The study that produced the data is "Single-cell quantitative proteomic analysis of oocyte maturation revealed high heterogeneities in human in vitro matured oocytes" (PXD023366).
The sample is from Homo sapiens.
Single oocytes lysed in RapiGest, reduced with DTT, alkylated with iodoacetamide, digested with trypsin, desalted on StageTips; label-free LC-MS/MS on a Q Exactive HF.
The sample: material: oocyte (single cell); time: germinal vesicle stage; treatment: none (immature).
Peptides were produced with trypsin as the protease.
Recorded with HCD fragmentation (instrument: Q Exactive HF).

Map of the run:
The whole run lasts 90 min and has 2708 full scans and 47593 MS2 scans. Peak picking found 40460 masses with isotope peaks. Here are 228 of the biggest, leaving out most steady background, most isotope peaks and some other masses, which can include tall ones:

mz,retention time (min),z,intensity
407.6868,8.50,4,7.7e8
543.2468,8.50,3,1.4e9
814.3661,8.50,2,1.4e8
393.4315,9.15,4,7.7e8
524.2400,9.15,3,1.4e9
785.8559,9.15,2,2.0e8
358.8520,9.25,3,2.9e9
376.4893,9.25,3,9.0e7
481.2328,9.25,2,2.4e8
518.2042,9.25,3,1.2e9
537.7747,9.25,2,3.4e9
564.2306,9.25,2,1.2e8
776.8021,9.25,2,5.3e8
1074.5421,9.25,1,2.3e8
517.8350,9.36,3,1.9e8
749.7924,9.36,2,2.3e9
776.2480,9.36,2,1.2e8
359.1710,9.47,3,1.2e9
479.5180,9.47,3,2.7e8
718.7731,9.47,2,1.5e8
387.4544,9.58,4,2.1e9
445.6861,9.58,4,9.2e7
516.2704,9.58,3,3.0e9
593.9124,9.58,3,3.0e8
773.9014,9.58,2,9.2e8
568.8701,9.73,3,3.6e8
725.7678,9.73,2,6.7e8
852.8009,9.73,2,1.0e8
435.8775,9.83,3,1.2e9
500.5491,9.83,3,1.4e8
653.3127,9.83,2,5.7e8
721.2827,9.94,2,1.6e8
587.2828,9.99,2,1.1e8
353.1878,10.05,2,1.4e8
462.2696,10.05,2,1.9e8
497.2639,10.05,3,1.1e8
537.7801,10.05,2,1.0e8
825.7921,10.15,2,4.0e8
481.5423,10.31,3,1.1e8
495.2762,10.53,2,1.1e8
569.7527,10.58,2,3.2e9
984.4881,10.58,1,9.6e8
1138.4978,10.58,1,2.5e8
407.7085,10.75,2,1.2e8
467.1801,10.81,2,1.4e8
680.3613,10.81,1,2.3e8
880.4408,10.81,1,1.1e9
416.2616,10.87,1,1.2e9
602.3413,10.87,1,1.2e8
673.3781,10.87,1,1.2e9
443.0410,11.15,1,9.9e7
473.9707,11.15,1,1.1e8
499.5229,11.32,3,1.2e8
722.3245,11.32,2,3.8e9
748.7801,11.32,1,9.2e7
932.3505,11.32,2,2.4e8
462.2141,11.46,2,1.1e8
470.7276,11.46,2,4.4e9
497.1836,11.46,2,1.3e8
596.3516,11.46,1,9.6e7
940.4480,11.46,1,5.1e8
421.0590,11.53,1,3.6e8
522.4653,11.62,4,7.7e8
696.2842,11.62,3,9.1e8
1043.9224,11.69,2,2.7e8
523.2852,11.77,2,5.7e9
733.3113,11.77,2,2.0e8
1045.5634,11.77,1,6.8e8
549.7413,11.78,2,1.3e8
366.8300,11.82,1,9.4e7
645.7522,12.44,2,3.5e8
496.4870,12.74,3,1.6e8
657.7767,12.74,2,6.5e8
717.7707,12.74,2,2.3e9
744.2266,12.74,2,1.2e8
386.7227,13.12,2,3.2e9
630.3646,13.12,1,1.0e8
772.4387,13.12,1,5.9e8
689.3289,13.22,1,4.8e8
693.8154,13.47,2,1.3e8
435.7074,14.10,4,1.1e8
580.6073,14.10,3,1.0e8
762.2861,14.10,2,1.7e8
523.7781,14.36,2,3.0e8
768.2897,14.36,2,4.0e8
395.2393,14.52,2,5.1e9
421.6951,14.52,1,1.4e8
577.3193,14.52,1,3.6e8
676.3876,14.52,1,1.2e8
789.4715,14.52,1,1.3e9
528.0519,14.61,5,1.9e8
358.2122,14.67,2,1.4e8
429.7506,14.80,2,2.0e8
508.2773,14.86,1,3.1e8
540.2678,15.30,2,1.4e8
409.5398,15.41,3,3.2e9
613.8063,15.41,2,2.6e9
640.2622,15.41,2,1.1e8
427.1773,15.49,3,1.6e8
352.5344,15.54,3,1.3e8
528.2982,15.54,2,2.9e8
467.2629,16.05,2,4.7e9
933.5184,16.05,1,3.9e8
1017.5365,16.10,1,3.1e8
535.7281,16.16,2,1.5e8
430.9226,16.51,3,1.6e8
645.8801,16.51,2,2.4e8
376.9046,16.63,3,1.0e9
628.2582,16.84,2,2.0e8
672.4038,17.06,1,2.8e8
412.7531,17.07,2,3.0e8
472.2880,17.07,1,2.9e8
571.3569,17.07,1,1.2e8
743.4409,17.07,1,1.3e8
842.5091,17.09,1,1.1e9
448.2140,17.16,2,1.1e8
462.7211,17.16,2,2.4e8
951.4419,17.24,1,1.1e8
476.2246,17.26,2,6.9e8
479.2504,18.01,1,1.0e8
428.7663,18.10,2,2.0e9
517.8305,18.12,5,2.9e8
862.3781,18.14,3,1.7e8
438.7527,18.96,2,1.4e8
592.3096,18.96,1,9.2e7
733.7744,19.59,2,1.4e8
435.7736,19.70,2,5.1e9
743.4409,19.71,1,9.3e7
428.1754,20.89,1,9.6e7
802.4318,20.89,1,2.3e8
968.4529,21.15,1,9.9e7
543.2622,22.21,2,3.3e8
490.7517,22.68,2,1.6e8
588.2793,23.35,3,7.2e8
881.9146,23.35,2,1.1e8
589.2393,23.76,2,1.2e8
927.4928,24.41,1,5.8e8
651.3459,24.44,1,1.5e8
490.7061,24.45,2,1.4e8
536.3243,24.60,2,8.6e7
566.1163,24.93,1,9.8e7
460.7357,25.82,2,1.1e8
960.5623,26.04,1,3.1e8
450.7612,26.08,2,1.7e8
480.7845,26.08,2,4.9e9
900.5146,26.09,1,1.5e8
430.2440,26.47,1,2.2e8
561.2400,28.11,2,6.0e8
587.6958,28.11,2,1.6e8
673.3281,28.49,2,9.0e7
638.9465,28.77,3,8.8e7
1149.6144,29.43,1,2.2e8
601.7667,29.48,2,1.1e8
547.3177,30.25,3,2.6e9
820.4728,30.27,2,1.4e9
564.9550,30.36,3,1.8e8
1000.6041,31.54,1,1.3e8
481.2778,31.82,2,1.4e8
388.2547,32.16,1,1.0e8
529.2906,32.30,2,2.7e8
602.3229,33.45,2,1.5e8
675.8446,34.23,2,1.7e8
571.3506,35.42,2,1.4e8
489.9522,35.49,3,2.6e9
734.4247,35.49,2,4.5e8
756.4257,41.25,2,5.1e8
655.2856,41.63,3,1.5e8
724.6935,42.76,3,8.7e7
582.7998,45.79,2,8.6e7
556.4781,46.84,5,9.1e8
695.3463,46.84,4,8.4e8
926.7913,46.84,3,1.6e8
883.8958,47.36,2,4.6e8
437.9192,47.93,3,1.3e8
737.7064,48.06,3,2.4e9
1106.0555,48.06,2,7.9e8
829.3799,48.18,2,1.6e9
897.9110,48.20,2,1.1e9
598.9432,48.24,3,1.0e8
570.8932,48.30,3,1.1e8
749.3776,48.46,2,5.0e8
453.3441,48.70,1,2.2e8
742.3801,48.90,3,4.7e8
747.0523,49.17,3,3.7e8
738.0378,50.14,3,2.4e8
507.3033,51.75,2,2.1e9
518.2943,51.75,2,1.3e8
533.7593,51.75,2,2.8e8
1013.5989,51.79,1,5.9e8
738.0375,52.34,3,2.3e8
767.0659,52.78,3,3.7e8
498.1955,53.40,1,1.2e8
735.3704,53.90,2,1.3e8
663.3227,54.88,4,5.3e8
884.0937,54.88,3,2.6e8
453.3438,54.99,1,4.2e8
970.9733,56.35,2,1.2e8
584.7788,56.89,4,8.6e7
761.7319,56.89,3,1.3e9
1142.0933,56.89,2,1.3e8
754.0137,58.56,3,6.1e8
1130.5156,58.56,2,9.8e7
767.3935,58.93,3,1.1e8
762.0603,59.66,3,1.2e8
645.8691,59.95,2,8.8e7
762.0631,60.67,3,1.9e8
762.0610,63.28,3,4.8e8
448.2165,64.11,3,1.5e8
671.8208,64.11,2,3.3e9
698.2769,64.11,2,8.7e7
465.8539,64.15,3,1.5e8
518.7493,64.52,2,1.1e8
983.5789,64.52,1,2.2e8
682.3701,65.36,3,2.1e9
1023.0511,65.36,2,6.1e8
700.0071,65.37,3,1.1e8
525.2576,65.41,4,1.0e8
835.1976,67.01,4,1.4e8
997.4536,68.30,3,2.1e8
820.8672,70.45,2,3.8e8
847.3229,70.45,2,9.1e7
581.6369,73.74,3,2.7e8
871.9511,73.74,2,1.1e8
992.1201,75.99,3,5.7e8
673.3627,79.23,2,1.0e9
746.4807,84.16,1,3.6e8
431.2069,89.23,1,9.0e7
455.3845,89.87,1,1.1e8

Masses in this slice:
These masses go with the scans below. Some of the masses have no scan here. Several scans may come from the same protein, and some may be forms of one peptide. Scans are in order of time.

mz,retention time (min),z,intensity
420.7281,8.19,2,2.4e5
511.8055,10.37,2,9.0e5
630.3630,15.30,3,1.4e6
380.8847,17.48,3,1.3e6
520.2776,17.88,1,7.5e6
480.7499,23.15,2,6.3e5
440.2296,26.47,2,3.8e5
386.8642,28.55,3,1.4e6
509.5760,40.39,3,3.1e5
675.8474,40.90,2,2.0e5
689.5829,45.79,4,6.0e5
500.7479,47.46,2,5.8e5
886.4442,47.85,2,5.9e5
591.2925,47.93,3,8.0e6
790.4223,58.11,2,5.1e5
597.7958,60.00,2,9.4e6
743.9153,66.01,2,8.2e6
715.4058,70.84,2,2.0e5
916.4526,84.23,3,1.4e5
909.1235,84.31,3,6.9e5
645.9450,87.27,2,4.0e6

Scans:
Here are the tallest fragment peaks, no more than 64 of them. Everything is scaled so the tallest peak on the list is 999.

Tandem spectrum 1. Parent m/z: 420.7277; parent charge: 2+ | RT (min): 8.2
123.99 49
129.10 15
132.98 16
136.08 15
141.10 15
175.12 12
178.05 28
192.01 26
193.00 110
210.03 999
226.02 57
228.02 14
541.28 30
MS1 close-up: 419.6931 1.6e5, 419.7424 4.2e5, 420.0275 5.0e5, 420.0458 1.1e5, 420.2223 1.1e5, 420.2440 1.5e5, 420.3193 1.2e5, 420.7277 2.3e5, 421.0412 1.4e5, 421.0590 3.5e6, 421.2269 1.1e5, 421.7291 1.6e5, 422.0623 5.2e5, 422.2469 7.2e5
Candidate sequences:
1. LWTGAHR	high
From: Lipase maturation factor 2 (LMF2, Q9BU23)
Assigned peaks: 541.28: y5, 175.12: y1

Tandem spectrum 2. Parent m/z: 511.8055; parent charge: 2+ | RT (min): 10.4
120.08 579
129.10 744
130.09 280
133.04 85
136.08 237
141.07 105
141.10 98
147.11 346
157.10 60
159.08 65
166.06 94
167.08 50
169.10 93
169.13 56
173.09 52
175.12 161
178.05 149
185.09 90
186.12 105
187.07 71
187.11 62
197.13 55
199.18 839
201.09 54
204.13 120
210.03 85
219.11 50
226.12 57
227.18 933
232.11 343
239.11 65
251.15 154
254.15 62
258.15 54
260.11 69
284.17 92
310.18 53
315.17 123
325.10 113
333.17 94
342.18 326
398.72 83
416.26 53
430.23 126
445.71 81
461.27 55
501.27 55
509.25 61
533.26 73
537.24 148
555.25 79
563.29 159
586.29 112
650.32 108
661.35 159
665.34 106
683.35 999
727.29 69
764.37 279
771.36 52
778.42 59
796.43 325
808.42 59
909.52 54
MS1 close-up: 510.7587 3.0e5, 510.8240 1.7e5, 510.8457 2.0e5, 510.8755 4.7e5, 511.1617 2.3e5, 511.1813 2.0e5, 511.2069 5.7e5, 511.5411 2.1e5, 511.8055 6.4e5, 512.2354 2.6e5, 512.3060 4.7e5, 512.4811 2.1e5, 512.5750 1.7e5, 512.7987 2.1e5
Candidate sequences:
1. ILLPSNTHK	very high
From: NACHT, LRR and PYD domains-containing protein 11 (NLRP11, P59045)
Assigned peaks: 683.35: y6, 227.18: b2, 199.18: a2, 129.10: y1-H2O, 147.11: y1, 342.18: y6++, 796.43: y7, 130.09: y1-NH3, 537.24: int. PSNTH, 586.29: y5, 665.34: y6-H2O, 333.17: y6-H2O++, 284.17: y2, 185.09: int. PS, 398.72: y7++, 239.11: int. TH, 157.10: int. PS-CO, 778.42: y7-H2O, 909.52: y8, 167.08: int. PS-H2O

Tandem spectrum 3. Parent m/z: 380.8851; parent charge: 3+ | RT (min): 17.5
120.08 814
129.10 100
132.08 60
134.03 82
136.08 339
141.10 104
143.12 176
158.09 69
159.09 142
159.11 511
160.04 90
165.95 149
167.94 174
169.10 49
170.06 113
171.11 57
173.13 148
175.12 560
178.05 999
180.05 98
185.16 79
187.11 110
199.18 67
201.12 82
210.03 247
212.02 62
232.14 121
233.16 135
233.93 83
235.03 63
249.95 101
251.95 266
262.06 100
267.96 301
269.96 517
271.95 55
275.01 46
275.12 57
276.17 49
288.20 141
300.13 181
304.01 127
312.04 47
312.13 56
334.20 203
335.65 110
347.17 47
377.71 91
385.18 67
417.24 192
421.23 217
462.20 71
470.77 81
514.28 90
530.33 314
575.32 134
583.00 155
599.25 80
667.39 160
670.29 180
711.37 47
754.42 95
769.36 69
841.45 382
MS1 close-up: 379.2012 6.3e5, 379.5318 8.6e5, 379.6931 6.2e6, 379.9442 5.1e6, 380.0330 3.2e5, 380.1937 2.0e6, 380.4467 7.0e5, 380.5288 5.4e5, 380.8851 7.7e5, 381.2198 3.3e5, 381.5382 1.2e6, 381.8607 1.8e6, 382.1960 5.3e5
Candidate sequences:
1. LSVSSHILER	very high
From: NACHT, LRR and PYD domains-containing protein 13 (NLRP13, Q86W25)
Assigned peaks: 175.12: y1, 841.45: y7, 530.33: y4, 421.23: y7++, 334.20: y5++, 417.24: y3, 667.39: y5, 173.13: a2, 754.42: y6, 377.71: y6++, 514.28: y9++, 201.12: b2, 470.77: y8++, 158.09: y1-NH3, 312.13: int. SSH
Probably mixed in: FLIVAHDDGR, 3+, precursor 381.54. Ions: 232.14: y2, 347.17: y3, 599.25: y5, 670.29: y6, 769.36: y7

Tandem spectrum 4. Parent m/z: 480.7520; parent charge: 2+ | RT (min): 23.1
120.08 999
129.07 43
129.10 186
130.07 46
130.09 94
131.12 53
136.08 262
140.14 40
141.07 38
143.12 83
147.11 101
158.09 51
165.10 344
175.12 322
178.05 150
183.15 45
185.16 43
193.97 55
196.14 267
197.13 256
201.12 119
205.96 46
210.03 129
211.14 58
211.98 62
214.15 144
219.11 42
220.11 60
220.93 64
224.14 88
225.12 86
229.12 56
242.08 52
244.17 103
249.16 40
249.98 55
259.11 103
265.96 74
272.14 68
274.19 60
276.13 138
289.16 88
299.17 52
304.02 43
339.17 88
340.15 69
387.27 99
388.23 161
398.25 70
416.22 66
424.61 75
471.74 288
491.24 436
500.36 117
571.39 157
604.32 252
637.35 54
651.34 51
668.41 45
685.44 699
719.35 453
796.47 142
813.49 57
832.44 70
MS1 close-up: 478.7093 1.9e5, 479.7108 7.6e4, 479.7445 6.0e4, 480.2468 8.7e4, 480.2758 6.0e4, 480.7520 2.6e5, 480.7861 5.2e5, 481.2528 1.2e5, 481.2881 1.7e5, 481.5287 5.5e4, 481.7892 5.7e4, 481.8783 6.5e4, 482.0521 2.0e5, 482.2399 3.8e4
Candidate sequences:
1. QLDLCVNR	very high
From: NACHT, LRR and PYD domains-containing protein 11 (NLRP11, P59045)
Assigned peaks: 719.35: y6, 491.24: y4, 175.12: y1, 471.74: parent-H2O++, 604.32: y5, 388.23: y3, 214.15: a2, 224.14: b2-H2O, 289.16: y2, 339.17: b3-H2O, 225.12: b2-NH3, 832.44: y7, 340.15: b3-NH3, 272.14: y2-NH3, 158.09: y1-NH3

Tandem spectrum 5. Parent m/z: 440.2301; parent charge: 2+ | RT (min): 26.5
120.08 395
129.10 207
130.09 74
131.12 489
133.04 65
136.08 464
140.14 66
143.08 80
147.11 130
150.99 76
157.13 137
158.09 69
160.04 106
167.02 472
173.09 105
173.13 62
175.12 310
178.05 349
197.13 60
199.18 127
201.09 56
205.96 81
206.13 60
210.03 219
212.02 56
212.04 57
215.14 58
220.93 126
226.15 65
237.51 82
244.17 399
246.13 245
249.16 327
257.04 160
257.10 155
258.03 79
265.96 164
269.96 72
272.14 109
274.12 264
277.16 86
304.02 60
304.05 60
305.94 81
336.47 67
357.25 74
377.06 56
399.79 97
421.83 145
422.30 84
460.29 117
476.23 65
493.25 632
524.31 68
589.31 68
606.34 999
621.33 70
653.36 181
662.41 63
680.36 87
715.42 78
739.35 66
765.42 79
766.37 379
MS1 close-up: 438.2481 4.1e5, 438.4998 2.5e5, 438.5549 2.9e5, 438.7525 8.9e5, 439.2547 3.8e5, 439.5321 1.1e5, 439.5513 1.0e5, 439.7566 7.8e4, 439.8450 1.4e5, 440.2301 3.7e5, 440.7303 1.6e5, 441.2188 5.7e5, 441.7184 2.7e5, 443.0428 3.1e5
Candidate sequences:
1. LC[+57.0215]LGFNR	very high
From: NACHT, LRR and PYD domains-containing protein 13 (NLRP13, Q86W25)
Assigned peaks: 606.34: y5, 493.25: y4, 120.08: Imm-F, 766.37: y6, 175.12: y1, 274.12: b2, 246.13: a2, 272.14: y2-NH3, 158.09: y1-NH3, 589.31: y5-NH3, 133.04: Imm-C(cam), 476.23: y4-NH3

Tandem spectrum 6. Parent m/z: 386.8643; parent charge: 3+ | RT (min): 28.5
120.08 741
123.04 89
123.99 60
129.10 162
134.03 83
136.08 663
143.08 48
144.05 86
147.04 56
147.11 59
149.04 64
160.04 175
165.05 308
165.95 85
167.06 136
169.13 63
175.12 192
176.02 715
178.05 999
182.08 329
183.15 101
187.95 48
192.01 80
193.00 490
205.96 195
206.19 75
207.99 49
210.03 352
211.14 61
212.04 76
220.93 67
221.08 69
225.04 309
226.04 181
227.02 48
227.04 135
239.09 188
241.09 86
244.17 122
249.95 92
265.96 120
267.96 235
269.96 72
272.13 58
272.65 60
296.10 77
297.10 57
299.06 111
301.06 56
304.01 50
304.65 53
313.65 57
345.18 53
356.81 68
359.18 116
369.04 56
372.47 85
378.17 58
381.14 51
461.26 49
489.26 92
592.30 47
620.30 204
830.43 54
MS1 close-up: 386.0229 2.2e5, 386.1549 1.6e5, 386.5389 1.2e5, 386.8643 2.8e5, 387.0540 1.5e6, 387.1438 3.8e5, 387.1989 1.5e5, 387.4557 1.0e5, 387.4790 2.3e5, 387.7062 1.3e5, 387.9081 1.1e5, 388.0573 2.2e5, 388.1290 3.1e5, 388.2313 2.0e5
Candidate sequences:
1. LTHHMPLFY	moderate
From: NACHT, LRR and PYD domains-containing protein 11 (NLRP11, P59045), if the peptide is right
Assigned peaks: 120.08: Imm-F, 136.08: Imm-Y, 182.08: y1, 620.30: b5, 359.18: b6++, 489.26: b4, 830.43: b7, 461.26: a4, 592.30: a5

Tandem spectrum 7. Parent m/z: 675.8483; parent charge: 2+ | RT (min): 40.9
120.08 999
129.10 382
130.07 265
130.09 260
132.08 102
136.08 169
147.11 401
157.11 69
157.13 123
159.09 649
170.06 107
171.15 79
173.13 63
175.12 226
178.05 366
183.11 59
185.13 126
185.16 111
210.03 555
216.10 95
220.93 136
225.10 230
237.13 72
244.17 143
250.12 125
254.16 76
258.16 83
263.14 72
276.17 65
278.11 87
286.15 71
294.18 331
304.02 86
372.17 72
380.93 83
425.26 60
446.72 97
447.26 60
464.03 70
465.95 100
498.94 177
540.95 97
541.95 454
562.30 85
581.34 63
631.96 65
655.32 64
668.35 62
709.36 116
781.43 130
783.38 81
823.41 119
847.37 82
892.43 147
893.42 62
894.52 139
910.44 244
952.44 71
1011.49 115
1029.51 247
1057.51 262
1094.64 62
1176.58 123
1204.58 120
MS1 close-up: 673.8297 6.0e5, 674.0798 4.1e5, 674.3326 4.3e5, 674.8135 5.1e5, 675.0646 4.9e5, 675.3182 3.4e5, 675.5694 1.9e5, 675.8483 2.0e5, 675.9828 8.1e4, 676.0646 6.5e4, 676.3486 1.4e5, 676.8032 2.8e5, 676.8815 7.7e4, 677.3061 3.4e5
Candidate sequences:
1. REIYFNSFFK	very high
From: NACHT, LRR and PYD domains-containing protein 11 (NLRP11, P59045)
Assigned peaks: 120.08: Imm-F, 147.11: y1, 129.10: y1-H2O, 294.18: y2, 1057.51: b8, 130.09: y1-NH3, 1029.51: a8, 910.44: b7, 136.08: Imm-Y, 892.43: b7-H2O, 1176.58: y9-H2O, 1204.58: b9, 823.41: b6, 709.36: b5, 446.72: b7-H2O++, 562.30: b4, 286.15: b2, 276.17: y2-H2O, 893.42: b7-NH3

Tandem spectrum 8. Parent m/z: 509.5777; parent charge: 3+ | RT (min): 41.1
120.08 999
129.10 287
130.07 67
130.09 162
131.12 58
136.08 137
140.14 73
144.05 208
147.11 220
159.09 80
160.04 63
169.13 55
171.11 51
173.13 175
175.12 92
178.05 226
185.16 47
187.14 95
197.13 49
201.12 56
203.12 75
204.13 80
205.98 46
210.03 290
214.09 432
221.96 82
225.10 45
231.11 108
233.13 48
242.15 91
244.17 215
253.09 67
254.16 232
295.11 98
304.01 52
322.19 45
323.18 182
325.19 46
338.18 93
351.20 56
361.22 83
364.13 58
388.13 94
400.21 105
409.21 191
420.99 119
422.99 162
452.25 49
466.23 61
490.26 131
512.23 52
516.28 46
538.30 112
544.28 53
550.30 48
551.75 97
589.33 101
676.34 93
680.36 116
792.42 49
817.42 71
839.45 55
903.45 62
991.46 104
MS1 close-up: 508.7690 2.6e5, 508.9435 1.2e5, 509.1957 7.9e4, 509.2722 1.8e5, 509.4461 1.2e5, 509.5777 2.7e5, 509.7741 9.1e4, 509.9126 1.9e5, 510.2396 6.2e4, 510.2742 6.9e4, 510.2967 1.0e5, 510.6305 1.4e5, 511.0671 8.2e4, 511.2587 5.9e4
Candidate sequences:
1. FM[+15.9949]LQWESHTFGK	very high
From: NACHT, LRR and PYD domains-containing protein 11 (NLRP11, P59045)
Assigned peaks: 120.08: Imm-F, 129.10: y1-H2O, 147.11: y1, 130.09: y1-NH3, 231.11: b2-CH4SO, 991.46: y8, 295.11: b2, 551.75: y9-NH3++, 676.34: y6, 204.13: y2, 159.09: Imm-W, 351.20: y3, 452.25: y4
Probably mixed in: SLHTLFGDK, 2+, precursor 509.27. Ions: 201.12: b2, 338.18: b3, 466.23: y4, 680.36: y6, 817.42: y7

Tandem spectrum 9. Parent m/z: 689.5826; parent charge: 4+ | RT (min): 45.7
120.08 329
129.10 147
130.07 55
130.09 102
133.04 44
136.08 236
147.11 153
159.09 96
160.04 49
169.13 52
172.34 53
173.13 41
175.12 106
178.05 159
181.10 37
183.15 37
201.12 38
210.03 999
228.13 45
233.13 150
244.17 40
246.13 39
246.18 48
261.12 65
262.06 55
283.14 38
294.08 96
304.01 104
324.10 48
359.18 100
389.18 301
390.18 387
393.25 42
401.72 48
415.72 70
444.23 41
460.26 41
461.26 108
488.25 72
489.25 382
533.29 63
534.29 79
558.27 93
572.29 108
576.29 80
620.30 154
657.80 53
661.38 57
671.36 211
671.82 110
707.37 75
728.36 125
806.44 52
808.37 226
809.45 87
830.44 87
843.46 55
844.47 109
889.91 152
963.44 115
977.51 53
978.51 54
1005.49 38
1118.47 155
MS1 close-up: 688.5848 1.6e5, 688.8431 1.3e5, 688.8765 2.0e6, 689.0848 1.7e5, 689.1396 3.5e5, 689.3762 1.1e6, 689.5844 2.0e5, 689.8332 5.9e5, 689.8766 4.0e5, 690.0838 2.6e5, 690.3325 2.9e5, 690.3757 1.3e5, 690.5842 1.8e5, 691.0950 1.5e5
Candidate sequences:
1. LTHHMPLFYC[+57.0215]LYENREEEFVK	very high
From: NACHT, LRR and PYD domains-containing protein 11 (NLRP11, P59045)
Assigned peaks: 489.25: b4, 120.08: Imm-F, 136.08: Imm-Y, 808.37: y12++, 620.30: b5, 147.11: y1, 889.91: y13++, 129.10: y1-H2O, 728.36: y11++, 963.44: y14++, 671.82: y10++, 461.26: a4, 130.09: y1-NH3, 359.18: b6++, 830.44: b7, 415.72: b7++, 978.51: b8 isotope, 977.51: b8, 246.18: y2, 133.04: Imm-C(cam), 393.25: y3

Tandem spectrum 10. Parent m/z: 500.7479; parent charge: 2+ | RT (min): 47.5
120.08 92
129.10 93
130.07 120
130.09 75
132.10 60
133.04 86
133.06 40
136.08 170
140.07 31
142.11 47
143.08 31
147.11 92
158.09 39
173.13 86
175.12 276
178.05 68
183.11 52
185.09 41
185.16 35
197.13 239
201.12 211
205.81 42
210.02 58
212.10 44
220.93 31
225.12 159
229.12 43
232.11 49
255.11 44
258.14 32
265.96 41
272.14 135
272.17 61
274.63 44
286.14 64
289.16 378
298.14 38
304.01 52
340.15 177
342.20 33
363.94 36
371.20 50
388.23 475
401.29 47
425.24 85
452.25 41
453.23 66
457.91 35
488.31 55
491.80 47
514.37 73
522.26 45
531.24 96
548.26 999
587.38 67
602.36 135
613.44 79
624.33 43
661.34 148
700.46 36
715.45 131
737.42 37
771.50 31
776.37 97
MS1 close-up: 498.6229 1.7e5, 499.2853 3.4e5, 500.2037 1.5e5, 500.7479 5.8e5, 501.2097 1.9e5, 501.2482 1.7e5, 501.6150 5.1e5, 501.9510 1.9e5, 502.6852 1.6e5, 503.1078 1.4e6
Compared with scan 4, the neutral mass is about 39.99 Da heavier. Shared peaks include scan 4's y1, y2 and y3.
Candidate sequences:
1. [-17.0265]-QLDLC[+57.0215]VNR	very high
From: NACHT, LRR and PYD domains-containing protein 11 (NLRP11, P59045)
Assigned peaks: 548.26: y4, 388.23: y3, 289.16: y2, 175.12: y1, 197.13: a2, 201.12: int. LD-CO, 340.15: b3, 225.12: b2, 661.34: y5, 272.14: y2-NH3, 776.37: y6, 531.24: y4-NH3, 133.04: Imm-C(cam), 425.24: a4, 453.23: b4, 371.20: y3-NH3, 274.63: y4++, 229.12: int. LD, 158.09: y1-NH3, 342.20: int. LDL

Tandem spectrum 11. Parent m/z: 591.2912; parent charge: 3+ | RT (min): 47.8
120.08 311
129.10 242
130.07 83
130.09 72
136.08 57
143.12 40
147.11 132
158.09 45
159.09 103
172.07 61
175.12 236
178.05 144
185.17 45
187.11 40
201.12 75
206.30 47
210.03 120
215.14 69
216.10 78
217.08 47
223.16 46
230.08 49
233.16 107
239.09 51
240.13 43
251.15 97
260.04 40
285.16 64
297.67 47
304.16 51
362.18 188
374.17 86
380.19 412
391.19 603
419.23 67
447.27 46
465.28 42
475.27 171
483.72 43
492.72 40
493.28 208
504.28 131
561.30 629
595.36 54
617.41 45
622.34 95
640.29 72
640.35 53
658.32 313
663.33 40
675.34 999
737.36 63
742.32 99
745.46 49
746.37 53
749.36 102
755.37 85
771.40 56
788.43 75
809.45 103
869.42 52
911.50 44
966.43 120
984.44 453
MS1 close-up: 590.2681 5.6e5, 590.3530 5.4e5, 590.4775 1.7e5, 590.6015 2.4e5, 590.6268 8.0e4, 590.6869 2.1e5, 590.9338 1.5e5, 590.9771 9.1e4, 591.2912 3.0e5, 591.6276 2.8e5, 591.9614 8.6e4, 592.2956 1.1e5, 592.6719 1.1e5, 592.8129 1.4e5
Candidate sequences:
1. ELHIFDNDLNGISER	very high
From: NACHT, LRR and PYD domains-containing protein 11 (NLRP11, P59045)
Assigned peaks: 675.34: y6, 561.30: y5, 391.19: y3, 984.44: b8, 380.19: b3, 658.32: y6-NH3, 120.08: Imm-F, 175.12: y1, 493.28: b4, 362.18: b3-H2O, 475.27: b4-H2O, 504.28: y4, 966.43: b8-H2O, 251.15: int. LH, 622.34: b5-H2O, 374.17: y3-NH3, 755.37: b6, 201.12: int. IS, 788.43: y7, 640.29: y11++, 215.14: a2, 285.16: int. LNG, 737.36: b6-H2O, 172.07: int. NG, 771.40: y7-NH3, 640.35: b5, 869.42: b7, 304.16: y2, 230.08: int. DN, 217.08: int. SE, 223.16: int. LH-CO, 158.09: y1-NH3, 483.72: b8-H2O++, 465.28: a4, 492.72: b8++

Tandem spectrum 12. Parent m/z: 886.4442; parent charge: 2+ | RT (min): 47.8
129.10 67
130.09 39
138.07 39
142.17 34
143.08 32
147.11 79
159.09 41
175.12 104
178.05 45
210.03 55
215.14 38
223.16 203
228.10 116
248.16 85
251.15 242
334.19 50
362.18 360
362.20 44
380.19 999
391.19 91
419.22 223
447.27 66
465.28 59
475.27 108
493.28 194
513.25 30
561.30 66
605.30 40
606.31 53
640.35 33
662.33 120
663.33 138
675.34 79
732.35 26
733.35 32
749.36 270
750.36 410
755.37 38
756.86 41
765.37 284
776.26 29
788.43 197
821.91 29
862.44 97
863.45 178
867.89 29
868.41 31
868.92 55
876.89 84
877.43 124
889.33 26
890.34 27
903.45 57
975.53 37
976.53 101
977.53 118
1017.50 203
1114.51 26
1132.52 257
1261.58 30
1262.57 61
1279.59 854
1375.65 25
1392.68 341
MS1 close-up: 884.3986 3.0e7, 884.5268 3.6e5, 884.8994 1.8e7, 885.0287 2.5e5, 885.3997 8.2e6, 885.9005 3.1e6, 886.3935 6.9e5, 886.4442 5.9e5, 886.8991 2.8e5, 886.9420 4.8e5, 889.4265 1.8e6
The same neutral mass as scan 11, in a different charge state and at about the same time. Recurring here: scan 11's b4, b5, b6, y1, y3, y5, y6 and y7.
Candidate sequences:
1. ELHIFDNDLNGISER	high
From: NACHT, LRR and PYD domains-containing protein 11 (NLRP11, P59045)
Assigned peaks: 380.19: b3, 1279.59: y11, 362.18: b3-H2O, 1392.68: y12, 765.37: y13++, 1132.52: y10, 251.15: int. LH, 1017.50: y9, 223.16: int. LH-CO, 788.43: y7, 493.28: b4, 877.43: parent-H2O++, 475.27: b4-H2O, 175.12: y1, 391.19: y3, 675.34: y6, 561.30: y5, 1262.57: y11-NH3, 465.28: a4, 903.45: y8, 756.86: y13-NH3++, 215.14: a2, 755.37: b6, 640.35: b5, 513.25: int. HIFD, 1261.58: y11-H2O, 821.91: y14++, 1114.51: y10-H2O, 1375.65: y12-NH3

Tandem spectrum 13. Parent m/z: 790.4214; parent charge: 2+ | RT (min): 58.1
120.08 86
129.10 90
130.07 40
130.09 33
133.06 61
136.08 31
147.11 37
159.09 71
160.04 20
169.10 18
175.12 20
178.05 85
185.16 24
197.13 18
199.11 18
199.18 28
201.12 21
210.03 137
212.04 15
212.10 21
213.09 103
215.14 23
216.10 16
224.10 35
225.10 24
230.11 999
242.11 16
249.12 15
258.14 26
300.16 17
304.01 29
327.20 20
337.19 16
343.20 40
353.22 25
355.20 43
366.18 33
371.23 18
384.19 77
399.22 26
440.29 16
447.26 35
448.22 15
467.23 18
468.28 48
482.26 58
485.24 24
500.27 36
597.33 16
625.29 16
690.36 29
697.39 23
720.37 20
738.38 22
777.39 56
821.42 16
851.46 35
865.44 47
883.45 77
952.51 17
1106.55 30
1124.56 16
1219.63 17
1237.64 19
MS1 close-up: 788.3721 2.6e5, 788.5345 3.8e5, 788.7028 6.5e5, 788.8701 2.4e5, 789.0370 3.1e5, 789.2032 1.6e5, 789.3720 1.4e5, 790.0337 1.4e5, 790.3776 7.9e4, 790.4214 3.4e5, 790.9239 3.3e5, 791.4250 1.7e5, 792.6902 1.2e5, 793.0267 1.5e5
Candidate sequences:
1. EIGVTPASQPGSIIPN	very high
From: NACHT, LRR and PYD domains-containing protein 11 (NLRP11, P59045)
Assigned peaks: 230.11: y2, 213.09: y2-NH3, 883.45: b9, 384.19: int. PASQ, 133.06: y1, 482.26: b5-H2O, 468.28: int. PGSII, 865.44: b9-H2O, 355.20: int. GVTP, 343.20: y3, 500.27: b5, 224.10: int. PGS-H2O, 1106.55: b12-H2O, 399.22: b4, 258.14: int. GVT, 215.14: a2, 697.39: y7, 212.10: y2-H2O, 201.12: int. VT, 1237.64: b13, 371.23: a4, 169.10: int. PA, 199.11: int. TP, 300.16: b3, 1219.63: b13-H2O, 242.11: int. PGS, 597.33: b6, 1124.56: b12, 216.10: int. SQ

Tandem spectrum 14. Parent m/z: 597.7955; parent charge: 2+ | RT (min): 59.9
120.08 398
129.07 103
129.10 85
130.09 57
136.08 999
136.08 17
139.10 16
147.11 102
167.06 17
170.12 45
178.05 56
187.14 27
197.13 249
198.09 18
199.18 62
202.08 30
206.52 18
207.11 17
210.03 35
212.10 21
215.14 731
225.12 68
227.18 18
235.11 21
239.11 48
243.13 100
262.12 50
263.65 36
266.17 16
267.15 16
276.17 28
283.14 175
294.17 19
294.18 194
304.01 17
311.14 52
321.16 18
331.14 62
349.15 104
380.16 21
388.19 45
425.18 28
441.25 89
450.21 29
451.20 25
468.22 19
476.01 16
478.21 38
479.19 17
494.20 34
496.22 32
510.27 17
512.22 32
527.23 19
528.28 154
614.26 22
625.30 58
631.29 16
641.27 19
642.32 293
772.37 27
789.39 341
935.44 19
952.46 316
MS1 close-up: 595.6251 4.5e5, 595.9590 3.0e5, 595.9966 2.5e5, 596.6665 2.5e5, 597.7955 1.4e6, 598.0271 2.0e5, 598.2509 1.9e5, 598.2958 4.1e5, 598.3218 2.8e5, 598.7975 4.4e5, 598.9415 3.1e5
Candidate sequences:
1. EIYFNSFFK	very high
From: NACHT, LRR and PYD domains-containing protein 11 (NLRP11, P59045)
Assigned peaks: 136.08: Imm-Y, 215.14: a2, 120.08: Imm-F, 789.39: y6, 952.46: y7, 642.32: y5, 294.18: y2, 283.14: int. YF-CO, 528.28: y4, 349.15: int. FNS, 147.11: y1, 243.13: b2, 441.25: y3, 129.10: y1-H2O, 225.12: b2-H2O, 331.14: int. FNS-H2O, 625.30: y5-NH3, 130.09: y1-NH3, 311.14: int. YF, 262.12: int. FN, 388.19: b3-H2O, 496.22: int. FNSF, 512.22: int. YFNS, 202.08: int. NS, 276.17: y2-H2O, 425.18: int. YFN, 772.37: y6-NH3, 235.11: int. SF, 468.22: y7-NH3++, 935.44: y7-NH3, 207.11: int. SF-CO, 510.27: y4-H2O

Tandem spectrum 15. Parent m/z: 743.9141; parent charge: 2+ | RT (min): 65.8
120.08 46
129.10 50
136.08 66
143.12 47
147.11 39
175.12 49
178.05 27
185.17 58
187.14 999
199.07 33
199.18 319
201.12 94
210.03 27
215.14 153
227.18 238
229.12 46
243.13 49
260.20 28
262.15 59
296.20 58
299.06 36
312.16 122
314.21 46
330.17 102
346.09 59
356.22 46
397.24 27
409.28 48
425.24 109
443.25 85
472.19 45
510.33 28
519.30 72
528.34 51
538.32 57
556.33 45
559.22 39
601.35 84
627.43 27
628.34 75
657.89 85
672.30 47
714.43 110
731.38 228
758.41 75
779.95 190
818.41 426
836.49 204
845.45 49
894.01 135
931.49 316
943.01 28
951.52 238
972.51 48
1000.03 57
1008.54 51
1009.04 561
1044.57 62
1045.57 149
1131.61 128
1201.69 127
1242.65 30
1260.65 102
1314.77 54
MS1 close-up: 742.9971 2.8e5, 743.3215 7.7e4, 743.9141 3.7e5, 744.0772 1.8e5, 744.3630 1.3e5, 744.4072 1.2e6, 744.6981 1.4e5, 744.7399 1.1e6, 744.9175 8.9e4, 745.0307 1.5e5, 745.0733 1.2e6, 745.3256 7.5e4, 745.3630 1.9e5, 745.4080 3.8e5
Candidate sequences:
1. LLESLISPDC[+57.0215]VLK	very high
From: NACHT, LRR and PYD domains-containing protein 11 (NLRP11, P59045)
Assigned peaks: 818.41: y7, 199.18: a2, 931.49: y8, 227.18: b2, 731.38: y6, 1131.61: y10, 312.16: int. LES-H2O, 425.24: b4-H2O, 1260.65: y11, 330.17: int. LES, 443.25: b4, 519.30: y4, 1044.57: y9, 296.20: int. SLI-H2O, 538.32: b5-H2O, 528.34: a5, 129.10: y1-H2O, 356.22: b3, 314.21: int. SLI, 556.33: b5, 472.19: int. PDC[+57.0215]V, 147.11: y1, 1242.65: y11-H2O, 260.20: y2

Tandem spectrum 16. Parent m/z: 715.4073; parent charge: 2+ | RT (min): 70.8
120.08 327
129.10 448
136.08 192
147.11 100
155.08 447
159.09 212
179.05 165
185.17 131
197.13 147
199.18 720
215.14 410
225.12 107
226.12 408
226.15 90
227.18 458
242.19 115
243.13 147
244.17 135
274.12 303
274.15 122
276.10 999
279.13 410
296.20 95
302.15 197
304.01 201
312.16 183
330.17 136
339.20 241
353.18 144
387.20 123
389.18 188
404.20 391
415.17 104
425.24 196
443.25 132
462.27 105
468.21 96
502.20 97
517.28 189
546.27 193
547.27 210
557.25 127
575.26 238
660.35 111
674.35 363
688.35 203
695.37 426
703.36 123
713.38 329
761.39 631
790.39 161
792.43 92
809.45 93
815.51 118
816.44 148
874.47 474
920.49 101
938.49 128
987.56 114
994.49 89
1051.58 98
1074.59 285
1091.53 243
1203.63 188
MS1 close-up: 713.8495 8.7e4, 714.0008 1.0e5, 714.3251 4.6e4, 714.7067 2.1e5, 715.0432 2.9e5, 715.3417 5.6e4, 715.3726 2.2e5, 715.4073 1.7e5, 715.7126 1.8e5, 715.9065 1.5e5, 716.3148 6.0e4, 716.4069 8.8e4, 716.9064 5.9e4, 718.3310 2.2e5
Compared with scan 15, the neutral mass is about 57.01 Da lighter. Shared peaks include that scan's b2, b4 and y1. Moved by the same mass: scan 15's y4 to 462.27, y6 to 674.35, y7 to 761.39, y8 to 874.47, y9 to 987.56.
Candidate sequences:
1. LLESLISPDCVLK	very high
From: NACHT, LRR and PYD domains-containing protein 11 (NLRP11, P59045)
Assigned peaks: 199.18: a2, 761.39: y7, 874.47: y8, 227.18: b2, 129.10: y1-H2O, 674.35: y6, 1074.59: y10, 425.24: b4-H2O, 1203.63: y11, 312.16: int. LES-H2O, 330.17: int. LES, 443.25: b4, 242.19: y2-H2O, 987.56: y9, 462.27: y4, 415.17: int. PDCV, 147.11: y1

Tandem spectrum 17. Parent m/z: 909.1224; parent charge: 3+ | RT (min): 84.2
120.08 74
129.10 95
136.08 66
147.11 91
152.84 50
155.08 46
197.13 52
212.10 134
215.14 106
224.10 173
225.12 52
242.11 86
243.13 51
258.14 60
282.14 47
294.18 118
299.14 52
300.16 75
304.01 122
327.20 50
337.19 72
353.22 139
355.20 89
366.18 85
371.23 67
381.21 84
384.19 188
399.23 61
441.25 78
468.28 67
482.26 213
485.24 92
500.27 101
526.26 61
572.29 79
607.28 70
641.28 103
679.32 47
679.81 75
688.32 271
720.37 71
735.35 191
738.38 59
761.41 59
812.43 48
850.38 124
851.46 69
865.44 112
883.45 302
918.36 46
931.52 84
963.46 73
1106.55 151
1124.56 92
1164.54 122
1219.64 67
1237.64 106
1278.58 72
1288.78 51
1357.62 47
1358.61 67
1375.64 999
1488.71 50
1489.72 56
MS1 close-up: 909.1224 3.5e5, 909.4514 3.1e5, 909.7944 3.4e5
Against scan 13, the neutral mass is about 1145.52 Da heavier. The peaks in common include that scan's b3, b4, b5, b9, b12 and b13. Moved by the same mass: scan 13's y1 to 1278.58 (y10 here), y2 to 1375.64 (y11 here), y3 to 1488.71 (y12 here).
Candidate sequences:
1. EIGVTPASQPGSIIPNSNLDYMFFK	very high
From: NACHT, LRR and PYD domains-containing protein 11 (NLRP11, P59045)
Assigned peaks: 1375.64: y11, 883.45: b9, 688.32: y11++, 482.26: b5-H2O, 735.35: y5, 384.19: int. PASQ, 224.10: int. PGS-H2O, 1106.55: b12-H2O, 212.10: int. PN, 850.38: y6, 1164.54: y9, 294.18: y2, 865.44: b9-H2O, 1237.64: b13, 215.14: a2, 500.27: b5, 129.10: y1-H2O, 1124.56: b12, 147.11: y1, 355.20: int. GVTP, 242.11: int. PGS, 381.21: b4-H2O, 572.29: y4, 441.25: y3, 679.81: y11-NH3++, 300.16: b3, 120.08: Imm-F, 963.46: y7, 1278.58: y10, 1219.64: b13-H2O, 1358.61: y11-NH3, 468.28: int. PGSII, 371.23: a4, 136.08: Imm-Y, 399.23: b4, 526.26: int. PNSNL, 258.14: int. GVT, 1489.72: y12 isotope, 225.12: b2-H2O, 299.14: int. PNS, 243.13: b2, 1488.71: y12, 282.14: b3-H2O, 1357.62: y11-H2O, 679.32: y11-H2O++, 155.08: int. PG

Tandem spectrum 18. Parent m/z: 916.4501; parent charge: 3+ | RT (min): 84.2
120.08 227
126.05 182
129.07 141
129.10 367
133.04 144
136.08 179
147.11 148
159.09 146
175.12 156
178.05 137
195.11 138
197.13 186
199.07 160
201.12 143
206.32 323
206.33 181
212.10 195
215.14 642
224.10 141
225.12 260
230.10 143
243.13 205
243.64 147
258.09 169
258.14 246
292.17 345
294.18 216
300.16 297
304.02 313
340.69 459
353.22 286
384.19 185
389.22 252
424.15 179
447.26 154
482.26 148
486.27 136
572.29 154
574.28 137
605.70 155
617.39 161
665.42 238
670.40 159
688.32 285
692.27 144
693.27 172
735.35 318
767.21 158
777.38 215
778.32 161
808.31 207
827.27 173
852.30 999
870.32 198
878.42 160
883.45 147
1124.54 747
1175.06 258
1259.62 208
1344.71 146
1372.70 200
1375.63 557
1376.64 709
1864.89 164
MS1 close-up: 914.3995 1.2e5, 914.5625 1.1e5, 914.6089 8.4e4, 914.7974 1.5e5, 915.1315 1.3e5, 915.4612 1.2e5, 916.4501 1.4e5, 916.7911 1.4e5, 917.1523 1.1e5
Candidate sequences: not identified

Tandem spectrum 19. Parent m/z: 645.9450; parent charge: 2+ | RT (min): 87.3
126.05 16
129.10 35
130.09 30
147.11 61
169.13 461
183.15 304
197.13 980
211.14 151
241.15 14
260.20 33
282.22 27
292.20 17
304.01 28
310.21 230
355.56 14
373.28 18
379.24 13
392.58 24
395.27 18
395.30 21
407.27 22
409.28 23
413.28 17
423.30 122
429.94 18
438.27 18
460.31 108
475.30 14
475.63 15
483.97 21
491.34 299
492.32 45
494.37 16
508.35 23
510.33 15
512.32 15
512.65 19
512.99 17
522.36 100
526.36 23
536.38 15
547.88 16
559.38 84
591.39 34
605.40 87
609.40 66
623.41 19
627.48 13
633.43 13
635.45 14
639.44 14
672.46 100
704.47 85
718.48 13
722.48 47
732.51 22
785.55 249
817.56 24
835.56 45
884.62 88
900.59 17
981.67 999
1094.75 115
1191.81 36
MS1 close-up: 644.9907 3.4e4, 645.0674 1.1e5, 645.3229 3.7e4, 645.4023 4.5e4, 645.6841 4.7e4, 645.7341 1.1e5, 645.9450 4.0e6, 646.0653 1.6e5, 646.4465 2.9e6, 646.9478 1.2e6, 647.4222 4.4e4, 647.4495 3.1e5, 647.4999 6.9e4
Candidate sequences:
1. VPIPVLLVSLLK	very high
From: NACHT, LRR and PYD domains-containing protein 11 (NLRP11, P59045)
Assigned peaks: 981.67: y9, 197.13: b2, 169.13: a2, 183.15: int. PI-CO, 491.34: y9++, 785.55: y7, 310.21: b3, 211.14: int. PI, 423.30: int. IPVL, 1094.75: y10, 460.31: y4, 522.36: int. PVLLV, 672.46: y6, 884.62: y8, 559.38: y5, 609.40: int. PVLLVS, 147.11: y1, 1191.81: y11, 129.10: y1-H2O, 260.20: y2, 130.09: y1-NH3, 282.22: a3, 732.51: b7, 407.27: b4, 373.28: y3, 413.28: int. LLVS, 900.59: b9-H2O, 292.20: b3-H2O, 547.88: y10++, 633.43: int. PIPVLL

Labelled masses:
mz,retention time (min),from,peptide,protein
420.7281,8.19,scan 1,LWTGAHR,LMF2
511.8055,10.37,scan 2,ILLPSNTHK,NLRP11
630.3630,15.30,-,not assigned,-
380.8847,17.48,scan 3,LSVSSHILER,NLRP13
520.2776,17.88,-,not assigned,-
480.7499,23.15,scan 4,QLDLCVNR,NLRP11
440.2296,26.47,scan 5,LC[+57.0215]LGFNR,NLRP13
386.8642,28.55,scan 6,LTHHMPLFY (uncertain),"NLRP11, if the peptide is right"
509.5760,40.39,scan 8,FM[+15.9949]LQWESHTFGK,NLRP11
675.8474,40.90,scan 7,REIYFNSFFK,NLRP11
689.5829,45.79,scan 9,LTHHMPLFYC[+57.0215]LYENREEEFVK,NLRP11
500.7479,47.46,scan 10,[-17.0265]-QLDLC[+57.0215]VNR,NLRP11
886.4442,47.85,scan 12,ELHIFDNDLNGISER,NLRP11
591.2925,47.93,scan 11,ELHIFDNDLNGISER,NLRP11
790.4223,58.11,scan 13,EIGVTPASQPGSIIPN,NLRP11
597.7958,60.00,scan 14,EIYFNSFFK,NLRP11
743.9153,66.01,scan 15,LLESLISPDC[+57.0215]VLK,NLRP11
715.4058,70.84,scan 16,LLESLISPDCVLK,NLRP11
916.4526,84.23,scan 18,not assigned,-
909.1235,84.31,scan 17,EIGVTPASQPGSIIPNSNLDYMFFK,NLRP11
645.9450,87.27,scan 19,VPIPVLLVSLLK,NLRP11

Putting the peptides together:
- Scans 2, 4, 7, 8, 9, 10, 11, 12, 13, 14, 15, 16, 17 and 19: 11 peptides of NACHT, LRR and PYD domains-containing protein 11 (NLRP11, P59045). These scans cover residues 104-115, 253-264, 305-314, 435-443, 539-559, 637-651, 807-814, 937-949 and 990-1014 of its 1033 residues. Scan 6 may belong here too.
- Scans 3 and 5: 2 peptides of NACHT, LRR and PYD domains-containing protein 13 (NLRP13, Q86W25). These scans cover residues 689-698 and 843-849 of its 1043 residues.